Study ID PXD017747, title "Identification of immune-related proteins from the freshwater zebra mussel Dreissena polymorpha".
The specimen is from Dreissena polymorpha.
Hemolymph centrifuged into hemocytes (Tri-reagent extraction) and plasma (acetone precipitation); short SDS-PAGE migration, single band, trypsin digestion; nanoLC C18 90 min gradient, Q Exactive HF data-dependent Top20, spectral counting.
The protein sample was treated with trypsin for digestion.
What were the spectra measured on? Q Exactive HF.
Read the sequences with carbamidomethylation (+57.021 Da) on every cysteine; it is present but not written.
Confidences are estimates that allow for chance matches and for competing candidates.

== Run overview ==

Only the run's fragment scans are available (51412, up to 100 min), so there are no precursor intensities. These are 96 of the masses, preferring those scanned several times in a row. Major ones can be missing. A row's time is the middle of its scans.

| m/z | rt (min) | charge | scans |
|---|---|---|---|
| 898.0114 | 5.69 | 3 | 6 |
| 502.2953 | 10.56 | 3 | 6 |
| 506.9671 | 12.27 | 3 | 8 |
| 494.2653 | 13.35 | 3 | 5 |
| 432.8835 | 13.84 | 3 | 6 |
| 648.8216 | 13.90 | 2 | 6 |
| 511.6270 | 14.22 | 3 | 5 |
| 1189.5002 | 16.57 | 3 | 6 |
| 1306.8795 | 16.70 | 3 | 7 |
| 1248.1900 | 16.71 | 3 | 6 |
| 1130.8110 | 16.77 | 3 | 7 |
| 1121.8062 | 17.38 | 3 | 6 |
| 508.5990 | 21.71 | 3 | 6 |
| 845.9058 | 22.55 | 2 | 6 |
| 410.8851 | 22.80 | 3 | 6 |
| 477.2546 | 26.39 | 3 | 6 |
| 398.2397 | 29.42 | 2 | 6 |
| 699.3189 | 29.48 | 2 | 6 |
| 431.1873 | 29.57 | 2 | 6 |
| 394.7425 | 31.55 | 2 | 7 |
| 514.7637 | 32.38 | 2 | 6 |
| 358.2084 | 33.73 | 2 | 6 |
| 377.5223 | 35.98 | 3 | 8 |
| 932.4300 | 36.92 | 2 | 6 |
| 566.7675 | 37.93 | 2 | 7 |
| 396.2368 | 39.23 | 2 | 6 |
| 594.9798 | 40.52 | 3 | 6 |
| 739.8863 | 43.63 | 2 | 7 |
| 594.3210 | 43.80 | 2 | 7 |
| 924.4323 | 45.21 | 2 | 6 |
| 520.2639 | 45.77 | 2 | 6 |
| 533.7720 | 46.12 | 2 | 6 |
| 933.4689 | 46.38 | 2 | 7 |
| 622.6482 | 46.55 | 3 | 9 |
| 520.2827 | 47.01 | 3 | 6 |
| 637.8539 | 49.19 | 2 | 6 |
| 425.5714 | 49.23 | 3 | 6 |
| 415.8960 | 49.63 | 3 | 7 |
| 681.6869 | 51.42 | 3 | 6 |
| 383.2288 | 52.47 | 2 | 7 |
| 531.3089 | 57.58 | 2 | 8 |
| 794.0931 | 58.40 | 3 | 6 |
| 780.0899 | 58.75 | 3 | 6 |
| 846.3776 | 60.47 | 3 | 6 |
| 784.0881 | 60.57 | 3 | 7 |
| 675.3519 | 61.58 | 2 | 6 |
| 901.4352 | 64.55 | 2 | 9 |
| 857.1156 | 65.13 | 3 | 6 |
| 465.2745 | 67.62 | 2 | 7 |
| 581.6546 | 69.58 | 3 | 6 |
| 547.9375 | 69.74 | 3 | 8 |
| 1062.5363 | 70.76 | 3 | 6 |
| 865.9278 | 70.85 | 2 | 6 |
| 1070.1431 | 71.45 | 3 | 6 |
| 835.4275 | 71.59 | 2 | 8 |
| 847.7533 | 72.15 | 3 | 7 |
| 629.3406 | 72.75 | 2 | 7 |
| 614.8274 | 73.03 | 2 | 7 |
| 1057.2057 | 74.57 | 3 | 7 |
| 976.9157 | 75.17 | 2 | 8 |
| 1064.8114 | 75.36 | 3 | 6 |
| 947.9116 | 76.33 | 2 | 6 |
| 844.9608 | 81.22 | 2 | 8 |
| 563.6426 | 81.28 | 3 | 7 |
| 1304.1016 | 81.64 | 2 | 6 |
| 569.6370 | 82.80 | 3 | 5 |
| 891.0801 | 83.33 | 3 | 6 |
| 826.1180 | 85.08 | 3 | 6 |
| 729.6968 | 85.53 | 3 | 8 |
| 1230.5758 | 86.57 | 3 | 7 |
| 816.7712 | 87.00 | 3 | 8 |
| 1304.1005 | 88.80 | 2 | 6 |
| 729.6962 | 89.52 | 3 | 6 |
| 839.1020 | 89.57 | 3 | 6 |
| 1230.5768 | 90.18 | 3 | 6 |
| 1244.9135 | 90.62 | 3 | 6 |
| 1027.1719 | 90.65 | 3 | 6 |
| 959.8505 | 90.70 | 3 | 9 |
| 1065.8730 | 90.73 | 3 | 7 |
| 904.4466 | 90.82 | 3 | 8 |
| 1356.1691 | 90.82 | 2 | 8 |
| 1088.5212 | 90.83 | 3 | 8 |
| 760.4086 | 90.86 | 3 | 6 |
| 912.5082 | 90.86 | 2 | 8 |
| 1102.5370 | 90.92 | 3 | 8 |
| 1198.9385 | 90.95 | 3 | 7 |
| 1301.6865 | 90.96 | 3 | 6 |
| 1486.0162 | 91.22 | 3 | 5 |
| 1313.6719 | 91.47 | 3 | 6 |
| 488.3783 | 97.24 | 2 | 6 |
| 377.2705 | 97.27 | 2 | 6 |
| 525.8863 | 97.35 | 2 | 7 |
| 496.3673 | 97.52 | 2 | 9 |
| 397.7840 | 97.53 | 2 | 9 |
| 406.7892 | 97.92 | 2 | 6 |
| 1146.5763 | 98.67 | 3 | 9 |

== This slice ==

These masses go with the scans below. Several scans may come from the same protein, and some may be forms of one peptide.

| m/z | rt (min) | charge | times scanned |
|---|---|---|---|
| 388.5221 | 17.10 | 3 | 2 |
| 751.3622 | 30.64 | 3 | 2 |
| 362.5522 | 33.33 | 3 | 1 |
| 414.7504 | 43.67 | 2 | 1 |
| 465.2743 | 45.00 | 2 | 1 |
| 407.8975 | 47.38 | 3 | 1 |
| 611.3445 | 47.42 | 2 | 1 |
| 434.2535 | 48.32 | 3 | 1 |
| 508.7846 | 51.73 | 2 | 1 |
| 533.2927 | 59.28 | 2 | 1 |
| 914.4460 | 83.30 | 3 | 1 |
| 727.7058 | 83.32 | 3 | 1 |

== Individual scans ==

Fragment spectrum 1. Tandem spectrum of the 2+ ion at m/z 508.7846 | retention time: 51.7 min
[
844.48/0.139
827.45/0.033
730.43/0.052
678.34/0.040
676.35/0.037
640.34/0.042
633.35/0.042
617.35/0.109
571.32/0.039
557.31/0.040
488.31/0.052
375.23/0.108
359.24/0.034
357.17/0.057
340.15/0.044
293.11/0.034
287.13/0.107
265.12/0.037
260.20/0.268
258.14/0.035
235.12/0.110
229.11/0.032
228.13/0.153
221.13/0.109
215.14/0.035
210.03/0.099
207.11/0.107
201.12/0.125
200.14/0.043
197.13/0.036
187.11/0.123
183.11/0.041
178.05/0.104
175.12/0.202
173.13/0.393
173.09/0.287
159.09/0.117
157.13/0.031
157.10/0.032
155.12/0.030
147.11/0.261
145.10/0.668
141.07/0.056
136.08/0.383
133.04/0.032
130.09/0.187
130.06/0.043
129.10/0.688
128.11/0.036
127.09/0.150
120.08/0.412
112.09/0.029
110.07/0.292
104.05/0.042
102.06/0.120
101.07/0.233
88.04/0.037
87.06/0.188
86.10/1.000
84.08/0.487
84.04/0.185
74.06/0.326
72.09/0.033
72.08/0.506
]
ID: TANLEIDLK (99%)
From: Uncharacterized protein (DPMN_138111, A0A9D4JGZ5)
Identified fragments: 147.11 y1; 260.20 y2; 375.23 y3; 488.31 y4; 617.35 y5; 730.43 y6; 844.48 y7; 173.09 b2; 287.13 b3; 129.10 y1-H2O; 130.09 y1-NH3; 827.45 y7-NH3; 74.06 a1; 145.10 a2; 357.17 int. NLE; 84.04 imm. E-H2O; 84.08 imm. K-NH3; 86.10 imm. L/I; 87.06 imm. N; 88.04 imm. D; 102.06 imm. E

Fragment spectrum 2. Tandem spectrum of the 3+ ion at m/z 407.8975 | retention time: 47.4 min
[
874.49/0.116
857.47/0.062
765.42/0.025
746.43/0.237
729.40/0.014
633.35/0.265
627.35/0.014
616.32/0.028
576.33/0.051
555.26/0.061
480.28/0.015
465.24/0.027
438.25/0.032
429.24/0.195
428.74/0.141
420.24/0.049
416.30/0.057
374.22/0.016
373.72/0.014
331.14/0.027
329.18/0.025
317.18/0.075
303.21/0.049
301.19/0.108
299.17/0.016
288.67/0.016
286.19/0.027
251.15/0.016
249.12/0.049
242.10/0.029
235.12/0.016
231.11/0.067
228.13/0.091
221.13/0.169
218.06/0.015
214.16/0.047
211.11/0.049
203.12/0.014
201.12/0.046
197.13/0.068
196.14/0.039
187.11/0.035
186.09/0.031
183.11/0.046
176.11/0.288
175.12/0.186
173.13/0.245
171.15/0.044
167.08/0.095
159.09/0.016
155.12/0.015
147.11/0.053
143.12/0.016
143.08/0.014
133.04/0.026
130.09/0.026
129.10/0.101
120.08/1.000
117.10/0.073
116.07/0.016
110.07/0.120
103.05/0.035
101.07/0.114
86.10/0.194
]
ID: FTVQLGCIKR (99%)
From: Uncharacterized protein (DPMN_138111, A0A9D4JGZ5)
Identified fragments: 175.12 y1; 303.21 y2; 416.30 y3; 576.33 y4; 288.67 y4(2+); 633.35 y5; 317.18 y5(2+); 746.43 y6; 373.72 y6(2+); 874.49 y7; 249.12 b2; 286.19 y2-NH3; 616.32 y5-NH3; 729.40 y6-NH3; 857.47 y7-NH3; 429.24 y7-NH3(2+); 231.11 b2-H2O; 221.13 a2; 173.13 int. TV-CO; 183.11 int. TV-H2O; 201.12 int. TV; 218.06 int. GC; 228.13 int. VQ; 299.17 int. QLG; 329.18 int. TVQ; 331.14 int. LGC; 86.10 imm. L/I; 101.07 imm. Q; 120.08 imm. F; 133.04 imm. C(cam)

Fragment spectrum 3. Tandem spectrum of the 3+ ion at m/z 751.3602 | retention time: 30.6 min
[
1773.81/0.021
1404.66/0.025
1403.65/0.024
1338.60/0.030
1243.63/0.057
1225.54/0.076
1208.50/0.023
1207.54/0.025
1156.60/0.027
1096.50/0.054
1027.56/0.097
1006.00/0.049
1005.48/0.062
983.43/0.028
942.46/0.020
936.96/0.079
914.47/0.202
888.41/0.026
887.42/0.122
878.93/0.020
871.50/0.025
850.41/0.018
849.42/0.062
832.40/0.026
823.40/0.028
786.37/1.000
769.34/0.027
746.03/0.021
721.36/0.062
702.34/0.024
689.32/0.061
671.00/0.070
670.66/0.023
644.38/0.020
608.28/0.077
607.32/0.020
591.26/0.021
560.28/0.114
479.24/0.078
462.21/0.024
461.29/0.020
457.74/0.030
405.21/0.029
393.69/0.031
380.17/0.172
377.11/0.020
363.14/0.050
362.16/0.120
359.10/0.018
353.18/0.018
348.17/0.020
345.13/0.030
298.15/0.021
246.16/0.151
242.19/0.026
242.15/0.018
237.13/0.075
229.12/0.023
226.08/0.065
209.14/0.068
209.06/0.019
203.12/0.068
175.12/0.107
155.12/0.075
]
ID: NQHVELQCSEIKPEANEAR (99%)
From: Uncharacterized protein (DPMN_138111, A0A9D4JGZ5)
Identified fragments: 175.12 y1; 246.16 y2; 560.28 y5; 689.32 y6; 786.37 y7; 393.69 y7(2+); 914.47 y8; 457.74 y8(2+); 1027.56 y9; 1156.60 y10; 1243.63 y11; 1403.65 y12; 702.34 y12(2+); 887.42 y15(2+); 936.96 y16(2+); 1005.48 y17(2+); 670.66 y17(3+); 380.17 b3; 479.24 b4; 608.28 b5; 721.36 b6; 849.42 b7; 1096.50 b9; 1225.54 b10; 1338.60 b11; 769.34 y7-NH3; 878.93 y15-NH3(2+); 226.08 b2-NH3; 362.16 b3-H2O; 363.14 b3-NH3; 462.21 b4-NH3; 591.26 b5-NH3; 832.40 b7-NH3; 1208.50 b10-NH3; 209.14 int. HV-CO; 229.12 int. VE; 237.13 int. HV; 242.15 int. LQ; 242.19 int. IK; 359.10 int. CSE-H2O; 377.11 int. CSE; 1404.66 y12 13C

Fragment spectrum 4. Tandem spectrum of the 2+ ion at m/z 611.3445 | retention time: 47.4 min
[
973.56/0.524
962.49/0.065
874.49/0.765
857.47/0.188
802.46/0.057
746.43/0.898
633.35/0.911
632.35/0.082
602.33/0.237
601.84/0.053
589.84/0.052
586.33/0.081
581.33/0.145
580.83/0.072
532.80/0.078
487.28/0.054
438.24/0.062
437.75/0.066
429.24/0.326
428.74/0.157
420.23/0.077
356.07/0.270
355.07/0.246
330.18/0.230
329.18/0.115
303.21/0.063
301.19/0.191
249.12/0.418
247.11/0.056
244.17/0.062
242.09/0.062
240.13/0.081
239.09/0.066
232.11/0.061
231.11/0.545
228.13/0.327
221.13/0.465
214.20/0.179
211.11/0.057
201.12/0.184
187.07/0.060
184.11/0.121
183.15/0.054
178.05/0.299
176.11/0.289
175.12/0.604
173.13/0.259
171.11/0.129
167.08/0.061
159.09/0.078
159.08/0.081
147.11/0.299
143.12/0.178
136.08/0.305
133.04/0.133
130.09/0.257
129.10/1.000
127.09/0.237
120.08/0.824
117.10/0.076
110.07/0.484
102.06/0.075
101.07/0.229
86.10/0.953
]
Same neutral mass as scan 2, at another charge and at about the same time. Recurring here: scan 2's b2, y1, y2, y5, y6 and y7.
ID: FTVQLGCIKR (99%)
From: Uncharacterized protein (DPMN_138111, A0A9D4JGZ5)
Identified fragments: 175.12 y1; 303.21 y2; 633.35 y5; 746.43 y6; 874.49 y7; 437.75 y7(2+); 973.56 y8; 487.28 y8(2+); 249.12 b2; 857.47 y7-NH3; 429.24 y7-NH3(2+); 231.11 b2-H2O; 330.18 b3-H2O; 221.13 a2; 602.33 parent-H2O(2+); 143.12 int. LG-CO; 171.11 int. LG; 173.13 int. TV-CO; 201.12 int. TV; 228.13 int. VQ; 86.10 imm. L/I; 101.07 imm. Q; 120.08 imm. F; 133.04 imm. C(cam)

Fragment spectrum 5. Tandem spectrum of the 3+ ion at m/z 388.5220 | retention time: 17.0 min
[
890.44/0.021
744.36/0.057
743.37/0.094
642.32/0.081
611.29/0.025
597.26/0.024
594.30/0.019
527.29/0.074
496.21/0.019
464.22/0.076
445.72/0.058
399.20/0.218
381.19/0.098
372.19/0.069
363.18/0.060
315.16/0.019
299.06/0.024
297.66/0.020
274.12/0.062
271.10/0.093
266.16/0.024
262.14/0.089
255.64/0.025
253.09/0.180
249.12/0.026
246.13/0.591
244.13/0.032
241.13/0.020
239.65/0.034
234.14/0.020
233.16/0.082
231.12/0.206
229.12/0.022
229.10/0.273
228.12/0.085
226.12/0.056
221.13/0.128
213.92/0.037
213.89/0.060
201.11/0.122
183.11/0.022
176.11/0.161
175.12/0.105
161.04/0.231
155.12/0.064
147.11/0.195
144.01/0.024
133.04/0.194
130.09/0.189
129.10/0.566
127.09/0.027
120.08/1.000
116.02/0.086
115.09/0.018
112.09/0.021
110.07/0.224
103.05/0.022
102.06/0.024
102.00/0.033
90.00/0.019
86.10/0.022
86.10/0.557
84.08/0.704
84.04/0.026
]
ID: CIFTDKHDK (99%)
From: Uncharacterized protein (DPMN_138111, A0A9D4JGZ5)
Identified fragments: 147.11 y1; 262.14 y2; 399.20 y3; 527.29 y4; 642.32 y5; 743.37 y6; 372.19 y6(2+); 890.44 y7; 445.72 y7(2+); 274.12 b2; 129.10 y1-H2O; 130.09 y1-NH3; 244.13 y2-H2O; 381.19 y3-H2O; 255.64 y4-NH3(2+); 363.18 y6-H2O(2+); 133.04 a1; 246.13 a2; 221.13 int. FT-CO; 249.12 int. FT; 253.09 int. HD; 266.16 int. KH; 496.21 int. DKHD; 84.08 imm. K-NH3; 86.10 imm. L/I; 110.07 imm. H; 120.08 imm. F

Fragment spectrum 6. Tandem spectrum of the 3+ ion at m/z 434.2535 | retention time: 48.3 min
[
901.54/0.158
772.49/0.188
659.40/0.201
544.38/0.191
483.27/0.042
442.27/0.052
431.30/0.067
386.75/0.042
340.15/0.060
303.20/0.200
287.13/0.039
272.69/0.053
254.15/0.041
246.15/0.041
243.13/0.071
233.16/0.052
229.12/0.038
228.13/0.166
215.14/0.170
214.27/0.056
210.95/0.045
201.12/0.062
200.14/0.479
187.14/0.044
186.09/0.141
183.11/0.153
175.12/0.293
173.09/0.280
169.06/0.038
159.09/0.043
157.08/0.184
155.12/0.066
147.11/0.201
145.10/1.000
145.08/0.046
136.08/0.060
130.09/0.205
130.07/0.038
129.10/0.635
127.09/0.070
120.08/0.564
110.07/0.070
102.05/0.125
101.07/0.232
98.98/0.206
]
Relative to scan 1, this peptide measures about 284.18 Da heavier. The peaks in common include scan 1's b2, b3 and y1. Moved by the same mass: that scan's y2 to 544.38 (y5 here), y3 to 659.40 (y6 here), y4 to 772.49 (y7 here), y5 to 901.54 (y8 here).
ID: TANLEIDLKGVK (99%)
From: Uncharacterized protein (DPMN_138111, A0A9D4JGZ5)
Identified fragments: 147.11 y1; 303.20 y3; 431.30 y4; 544.38 y5; 272.69 y5(2+); 659.40 y6; 772.49 y7; 386.75 y7(2+); 901.54 y8; 173.09 b2; 287.13 b3; 129.10 y1-H2O; 130.09 y1-NH3; 442.27 y8-H2O(2+); 145.10 a2; 102.05 imm. E

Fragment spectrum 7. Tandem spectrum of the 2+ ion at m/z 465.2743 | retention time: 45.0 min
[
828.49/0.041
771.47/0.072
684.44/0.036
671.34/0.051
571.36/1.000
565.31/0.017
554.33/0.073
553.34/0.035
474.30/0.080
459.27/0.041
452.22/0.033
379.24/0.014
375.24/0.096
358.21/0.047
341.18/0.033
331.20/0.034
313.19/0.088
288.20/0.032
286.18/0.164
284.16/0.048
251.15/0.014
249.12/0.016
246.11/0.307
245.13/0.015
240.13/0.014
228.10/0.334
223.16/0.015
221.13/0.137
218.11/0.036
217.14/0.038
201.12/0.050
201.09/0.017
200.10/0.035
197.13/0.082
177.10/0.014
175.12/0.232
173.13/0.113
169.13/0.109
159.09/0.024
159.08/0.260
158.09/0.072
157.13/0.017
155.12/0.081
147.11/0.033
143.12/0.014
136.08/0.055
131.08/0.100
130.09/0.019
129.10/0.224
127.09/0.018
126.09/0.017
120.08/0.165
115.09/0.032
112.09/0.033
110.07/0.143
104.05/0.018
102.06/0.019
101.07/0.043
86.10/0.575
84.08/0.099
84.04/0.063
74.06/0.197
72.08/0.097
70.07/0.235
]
ID: TGSLPVSIR (99%)
From: Uncharacterized protein (DPMN_138111, A0A9D4JGZ5)
Identified fragments: 175.12 y1; 288.20 y2; 375.24 y3; 474.30 y4; 571.36 y5; 286.18 y5(2+); 684.44 y6; 771.47 y7; 828.49 y8; 159.08 b2; 246.11 b3; 158.09 y1-NH3; 358.21 y3-NH3; 553.34 y5-H2O; 554.33 y5-NH3; 228.10 b3-H2O; 341.18 b4-H2O; 74.06 a1; 131.08 a2; 218.11 a3; 169.13 int. PV-CO; 173.13 int. SL-CO; 197.13 int. PV; 201.12 int. SL; 284.16 int. PVS; 70.07 imm. P; 72.08 imm. V; 86.10 imm. L/I; 112.09 imm. R-NH3

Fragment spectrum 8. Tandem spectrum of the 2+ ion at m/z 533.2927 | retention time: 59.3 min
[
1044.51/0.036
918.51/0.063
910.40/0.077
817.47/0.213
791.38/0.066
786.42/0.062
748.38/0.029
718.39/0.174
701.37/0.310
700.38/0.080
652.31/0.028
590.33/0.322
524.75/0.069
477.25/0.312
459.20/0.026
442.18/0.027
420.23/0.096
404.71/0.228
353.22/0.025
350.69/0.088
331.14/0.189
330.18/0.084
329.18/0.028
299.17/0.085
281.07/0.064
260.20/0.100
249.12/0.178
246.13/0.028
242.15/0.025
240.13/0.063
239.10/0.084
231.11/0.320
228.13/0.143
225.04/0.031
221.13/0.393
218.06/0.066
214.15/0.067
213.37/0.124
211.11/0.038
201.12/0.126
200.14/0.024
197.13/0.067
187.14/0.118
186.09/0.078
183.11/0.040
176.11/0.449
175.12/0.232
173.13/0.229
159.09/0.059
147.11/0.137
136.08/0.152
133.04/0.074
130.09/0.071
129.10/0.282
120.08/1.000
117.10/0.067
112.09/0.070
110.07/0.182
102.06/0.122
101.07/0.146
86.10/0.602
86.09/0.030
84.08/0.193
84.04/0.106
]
Against scan 2, this peptide measures about 156.10 Da lighter. The peaks in common include that scan's b2. Moved by the same mass: scan 2's y2 to 147.11 (y1 here), y3 to 260.20 (y2 here), y4 to 420.23 (y3 here), y5 to 477.25 (y4 here), y6 to 590.33 (y5 here).
ID: FTVQLGCIK (99%)
From: Uncharacterized protein (DPMN_138111, A0A9D4JGZ5)
Identified fragments: 147.11 y1; 260.20 y2; 420.23 y3; 477.25 y4; 590.33 y5; 718.39 y6; 817.47 y7; 918.51 y8; 249.12 b2; 129.10 y1-H2O; 130.09 y1-NH3; 701.37 y6-NH3; 231.11 b2-H2O; 330.18 b3-H2O; 221.13 a2; 173.13 int. TV-CO; 183.11 int. TV-H2O; 200.14 int. VQ-CO; 201.12 int. TV; 214.15 int. QL-CO; 218.06 int. GC; 228.13 int. VQ; 242.15 int. QL; 299.17 int. QLG; 329.18 int. TVQ; 331.14 int. LGC; 459.20 int. QLGC; 84.04 imm. Q-NH3; 84.08 imm. K-NH3; 86.10 imm. L/I; 101.07 imm. Q; 120.08 imm. F; 133.04 imm. C(cam)

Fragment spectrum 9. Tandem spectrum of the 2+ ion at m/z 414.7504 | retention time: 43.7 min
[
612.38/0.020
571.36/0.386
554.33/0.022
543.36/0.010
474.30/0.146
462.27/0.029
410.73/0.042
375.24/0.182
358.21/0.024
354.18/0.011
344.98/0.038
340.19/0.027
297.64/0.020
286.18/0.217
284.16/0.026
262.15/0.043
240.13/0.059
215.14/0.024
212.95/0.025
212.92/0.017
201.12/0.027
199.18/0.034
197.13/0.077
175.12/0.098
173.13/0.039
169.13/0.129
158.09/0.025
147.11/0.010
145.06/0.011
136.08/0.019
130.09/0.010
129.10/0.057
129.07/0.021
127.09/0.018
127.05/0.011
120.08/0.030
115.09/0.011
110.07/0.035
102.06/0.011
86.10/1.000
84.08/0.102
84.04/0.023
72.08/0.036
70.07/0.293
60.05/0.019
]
Relative to scan 7, the neutral mass is about 101.05 Da lighter. Shared peaks include that scan's y1, y3, y4, y5 and y5(2+). Shifted by that mass: that scan's b3 to 145.06 (b2 here).
ID: GSLPVSIR (98%)
From: Uncharacterized protein (DPMN_138111, A0A9D4JGZ5)
Identified fragments: 175.12 y1; 375.24 y3; 474.30 y4; 571.36 y5; 286.18 y5(2+); 145.06 b2; 158.09 y1-NH3; 358.21 y3-NH3; 554.33 y5-NH3; 127.05 b2-H2O; 240.13 b3-H2O; 169.13 int. PV-CO; 173.13 int. SL-CO; 197.13 int. PV; 201.12 int. SL; 284.16 int. PVS; 60.05 imm. S; 70.07 imm. P; 72.08 imm. V; 86.10 imm. L/I

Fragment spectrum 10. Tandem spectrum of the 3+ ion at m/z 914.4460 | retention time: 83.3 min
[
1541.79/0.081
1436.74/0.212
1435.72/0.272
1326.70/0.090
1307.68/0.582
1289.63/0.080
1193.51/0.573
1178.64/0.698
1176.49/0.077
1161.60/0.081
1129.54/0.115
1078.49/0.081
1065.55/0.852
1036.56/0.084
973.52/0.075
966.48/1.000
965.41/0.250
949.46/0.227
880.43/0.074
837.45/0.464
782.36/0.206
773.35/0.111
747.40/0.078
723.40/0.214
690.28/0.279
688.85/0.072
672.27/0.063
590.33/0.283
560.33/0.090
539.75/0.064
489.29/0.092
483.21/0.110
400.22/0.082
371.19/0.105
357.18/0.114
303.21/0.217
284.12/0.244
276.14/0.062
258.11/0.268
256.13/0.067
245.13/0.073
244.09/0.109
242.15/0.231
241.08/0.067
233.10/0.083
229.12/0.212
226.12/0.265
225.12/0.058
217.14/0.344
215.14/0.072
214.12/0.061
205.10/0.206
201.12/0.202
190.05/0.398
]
ID: [Acetyl]-M[Oxidation]ENKEFQLDLQELVENYAWKR (99%)
From: Uncharacterized protein (DPMN_138111, A0A9D4JGZ5)
Identified fragments: 303.21 y2; 489.29 y3; 560.33 y4; 723.40 y5; 966.48 y7; 1065.55 y8; 1178.64 y9; 1307.68 y10; 1435.72 y11; 190.05 b1; 690.28 b5; 965.41 b7; 483.21 b7(2+); 1078.49 b8; 539.75 b8(2+); 1193.51 b9; 782.36 b12(2+); 949.46 y7-NH3; 1161.60 y9-NH3; 672.27 b5-H2O; 1176.49 b9-NH3; 773.35 b12-H2O(2+); 201.12 int. LD-CO; 229.12 int. LD; 242.15 int. QL; 244.09 int. EN; 258.11 int. QE; 276.14 int. FQ; 357.18 int. QLD; 371.19 int. LQE

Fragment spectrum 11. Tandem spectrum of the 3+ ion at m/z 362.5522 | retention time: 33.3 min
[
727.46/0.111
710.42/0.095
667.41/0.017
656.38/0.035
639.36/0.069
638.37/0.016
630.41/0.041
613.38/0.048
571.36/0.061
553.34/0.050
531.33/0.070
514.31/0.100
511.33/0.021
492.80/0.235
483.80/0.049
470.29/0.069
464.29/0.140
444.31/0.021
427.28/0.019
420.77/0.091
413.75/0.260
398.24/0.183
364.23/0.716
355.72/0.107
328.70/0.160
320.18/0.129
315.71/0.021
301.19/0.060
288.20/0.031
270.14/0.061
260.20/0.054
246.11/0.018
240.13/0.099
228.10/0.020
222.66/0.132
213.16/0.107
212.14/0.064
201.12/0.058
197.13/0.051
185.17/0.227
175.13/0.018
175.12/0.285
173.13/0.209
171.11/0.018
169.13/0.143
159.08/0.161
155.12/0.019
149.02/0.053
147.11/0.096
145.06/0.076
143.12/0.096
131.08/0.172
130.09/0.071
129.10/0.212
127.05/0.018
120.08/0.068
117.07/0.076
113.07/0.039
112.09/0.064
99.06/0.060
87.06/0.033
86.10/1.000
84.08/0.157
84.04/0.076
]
Compared with scan 7, this peptide measures about 156.10 Da heavier. The peaks in common include that scan's b2, b3 and y1. Shifted by that mass, divided by the ion's charge: that scan's y2 to 444.31 (y3 here), y3 to 531.33 (y4 here), y4 to 630.41 (y5 here), y5 to 727.46 (y6 here), y5(2+) to 364.23 (y6(2+) here).
ID: TGSLPVSIRR (99%)
From: Uncharacterized protein (DPMN_138111, A0A9D4JGZ5)
Identified fragments: 175.12 y1; 444.31 y3; 222.66 y3(2+); 531.33 y4; 630.41 y5; 315.71 y5(2+); 727.46 y6; 364.23 y6(2+); 420.77 y7(2+); 464.29 y8(2+); 492.80 y9(2+); 159.08 b2; 246.11 b3; 427.28 y3-NH3; 514.31 y4-NH3; 613.38 y5-NH3; 710.42 y6-NH3; 355.72 y6-NH3(2+); 483.80 y9-H2O(2+); 228.10 b3-H2O; 131.08 a2; 117.07 int. GS-CO; 127.05 int. GS-H2O; 145.06 int. GS; 169.13 int. PV-CO; 173.13 int. SL-CO; 197.13 int. PV; 201.12 int. SL; 553.34 int. PVSIR; 86.10 imm. L/I; 112.09 imm. R-NH3

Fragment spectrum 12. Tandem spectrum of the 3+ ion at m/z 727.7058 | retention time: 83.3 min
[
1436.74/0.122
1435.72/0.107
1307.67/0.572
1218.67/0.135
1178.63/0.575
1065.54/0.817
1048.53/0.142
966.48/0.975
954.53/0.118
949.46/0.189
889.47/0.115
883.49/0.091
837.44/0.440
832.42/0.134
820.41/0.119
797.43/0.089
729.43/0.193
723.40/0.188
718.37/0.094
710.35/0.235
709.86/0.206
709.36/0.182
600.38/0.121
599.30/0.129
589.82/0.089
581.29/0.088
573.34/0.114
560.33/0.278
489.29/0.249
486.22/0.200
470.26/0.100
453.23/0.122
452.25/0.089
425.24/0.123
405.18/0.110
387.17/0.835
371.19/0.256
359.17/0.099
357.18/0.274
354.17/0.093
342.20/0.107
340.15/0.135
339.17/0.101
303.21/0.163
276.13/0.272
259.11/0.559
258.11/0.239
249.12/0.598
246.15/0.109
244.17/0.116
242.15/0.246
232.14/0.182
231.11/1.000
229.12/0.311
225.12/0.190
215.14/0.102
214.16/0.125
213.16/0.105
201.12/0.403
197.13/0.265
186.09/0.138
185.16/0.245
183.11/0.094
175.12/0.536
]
Against scan 10, the neutral mass is about 560.22 Da lighter. The peaks in common include that scan's y3, y4, y5, y7, y8, y9, y10 and y11. Moved by the same mass: scan 10's b7 to 405.18 (b3 here).
ID: EFQLDLQELVENYAWKR (99%)
From: Uncharacterized protein (DPMN_138111, A0A9D4JGZ5)
Identified fragments: 175.12 y1; 303.21 y2; 489.29 y3; 560.33 y4; 723.40 y5; 837.44 y6; 966.48 y7; 1065.54 y8; 1178.63 y9; 589.82 y9(2+); 1307.67 y10; 1435.72 y11; 718.37 y11(2+); 832.42 y13(2+); 405.18 b3; 820.41 y6-NH3; 949.46 y7-NH3; 1048.53 y8-NH3; 709.36 y11-H2O(2+); 709.86 y11-NH3(2+); 259.11 b2-H2O; 387.17 b3-H2O; 249.12 a2; 185.16 int. LV-CO; 201.12 int. LD-CO; 213.16 int. LV; 214.16 int. QL-CO; 229.12 int. LD; 242.15 int. QL; 258.11 int. QE; 276.13 int. FQ; 342.20 int. LDL; 357.18 int. QLD; 371.19 int. LQE; 470.26 int. QLDL; 486.22 int. DLQE; 1436.74 y11 13C

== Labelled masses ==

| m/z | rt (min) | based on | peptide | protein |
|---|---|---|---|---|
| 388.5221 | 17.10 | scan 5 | CIFTDKHDK | Uncharacterized protein (A0A9D4JGZ5) |
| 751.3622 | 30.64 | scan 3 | NQHVELQCSEIKPEANEAR | Uncharacterized protein (A0A9D4JGZ5) |
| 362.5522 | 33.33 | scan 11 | TGSLPVSIRR | Uncharacterized protein (A0A9D4JGZ5) |
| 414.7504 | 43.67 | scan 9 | GSLPVSIR | Uncharacterized protein (A0A9D4JGZ5) |
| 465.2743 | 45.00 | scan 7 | TGSLPVSIR | Uncharacterized protein (A0A9D4JGZ5) |
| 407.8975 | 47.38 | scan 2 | FTVQLGCIKR | Uncharacterized protein (A0A9D4JGZ5) |
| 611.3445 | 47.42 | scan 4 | FTVQLGCIKR | Uncharacterized protein (A0A9D4JGZ5) |
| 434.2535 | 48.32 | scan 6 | TANLEIDLKGVK | Uncharacterized protein (A0A9D4JGZ5) |
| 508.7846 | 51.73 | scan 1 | TANLEIDLK | Uncharacterized protein (A0A9D4JGZ5) |
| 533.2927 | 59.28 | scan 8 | FTVQLGCIK | Uncharacterized protein (A0A9D4JGZ5) |
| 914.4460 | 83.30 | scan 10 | [Acetyl]-M[Oxidation]ENKEFQLDLQELVENYAWKR | Uncharacterized protein (A0A9D4JGZ5) |
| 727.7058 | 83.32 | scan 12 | EFQLDLQELVENYAWKR | Uncharacterized protein (A0A9D4JGZ5) |

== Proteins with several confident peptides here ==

- Scans 1, 2, 3, 4, 5, 6, 7, 8, 9, 10, 11 and 12: 11 peptides of Uncharacterized protein (DPMN_138111, A0A9D4JGZ5). These scans cover residues 1-31, 113-124, 188-197, 214-222 and 256-274 of its 281 residues.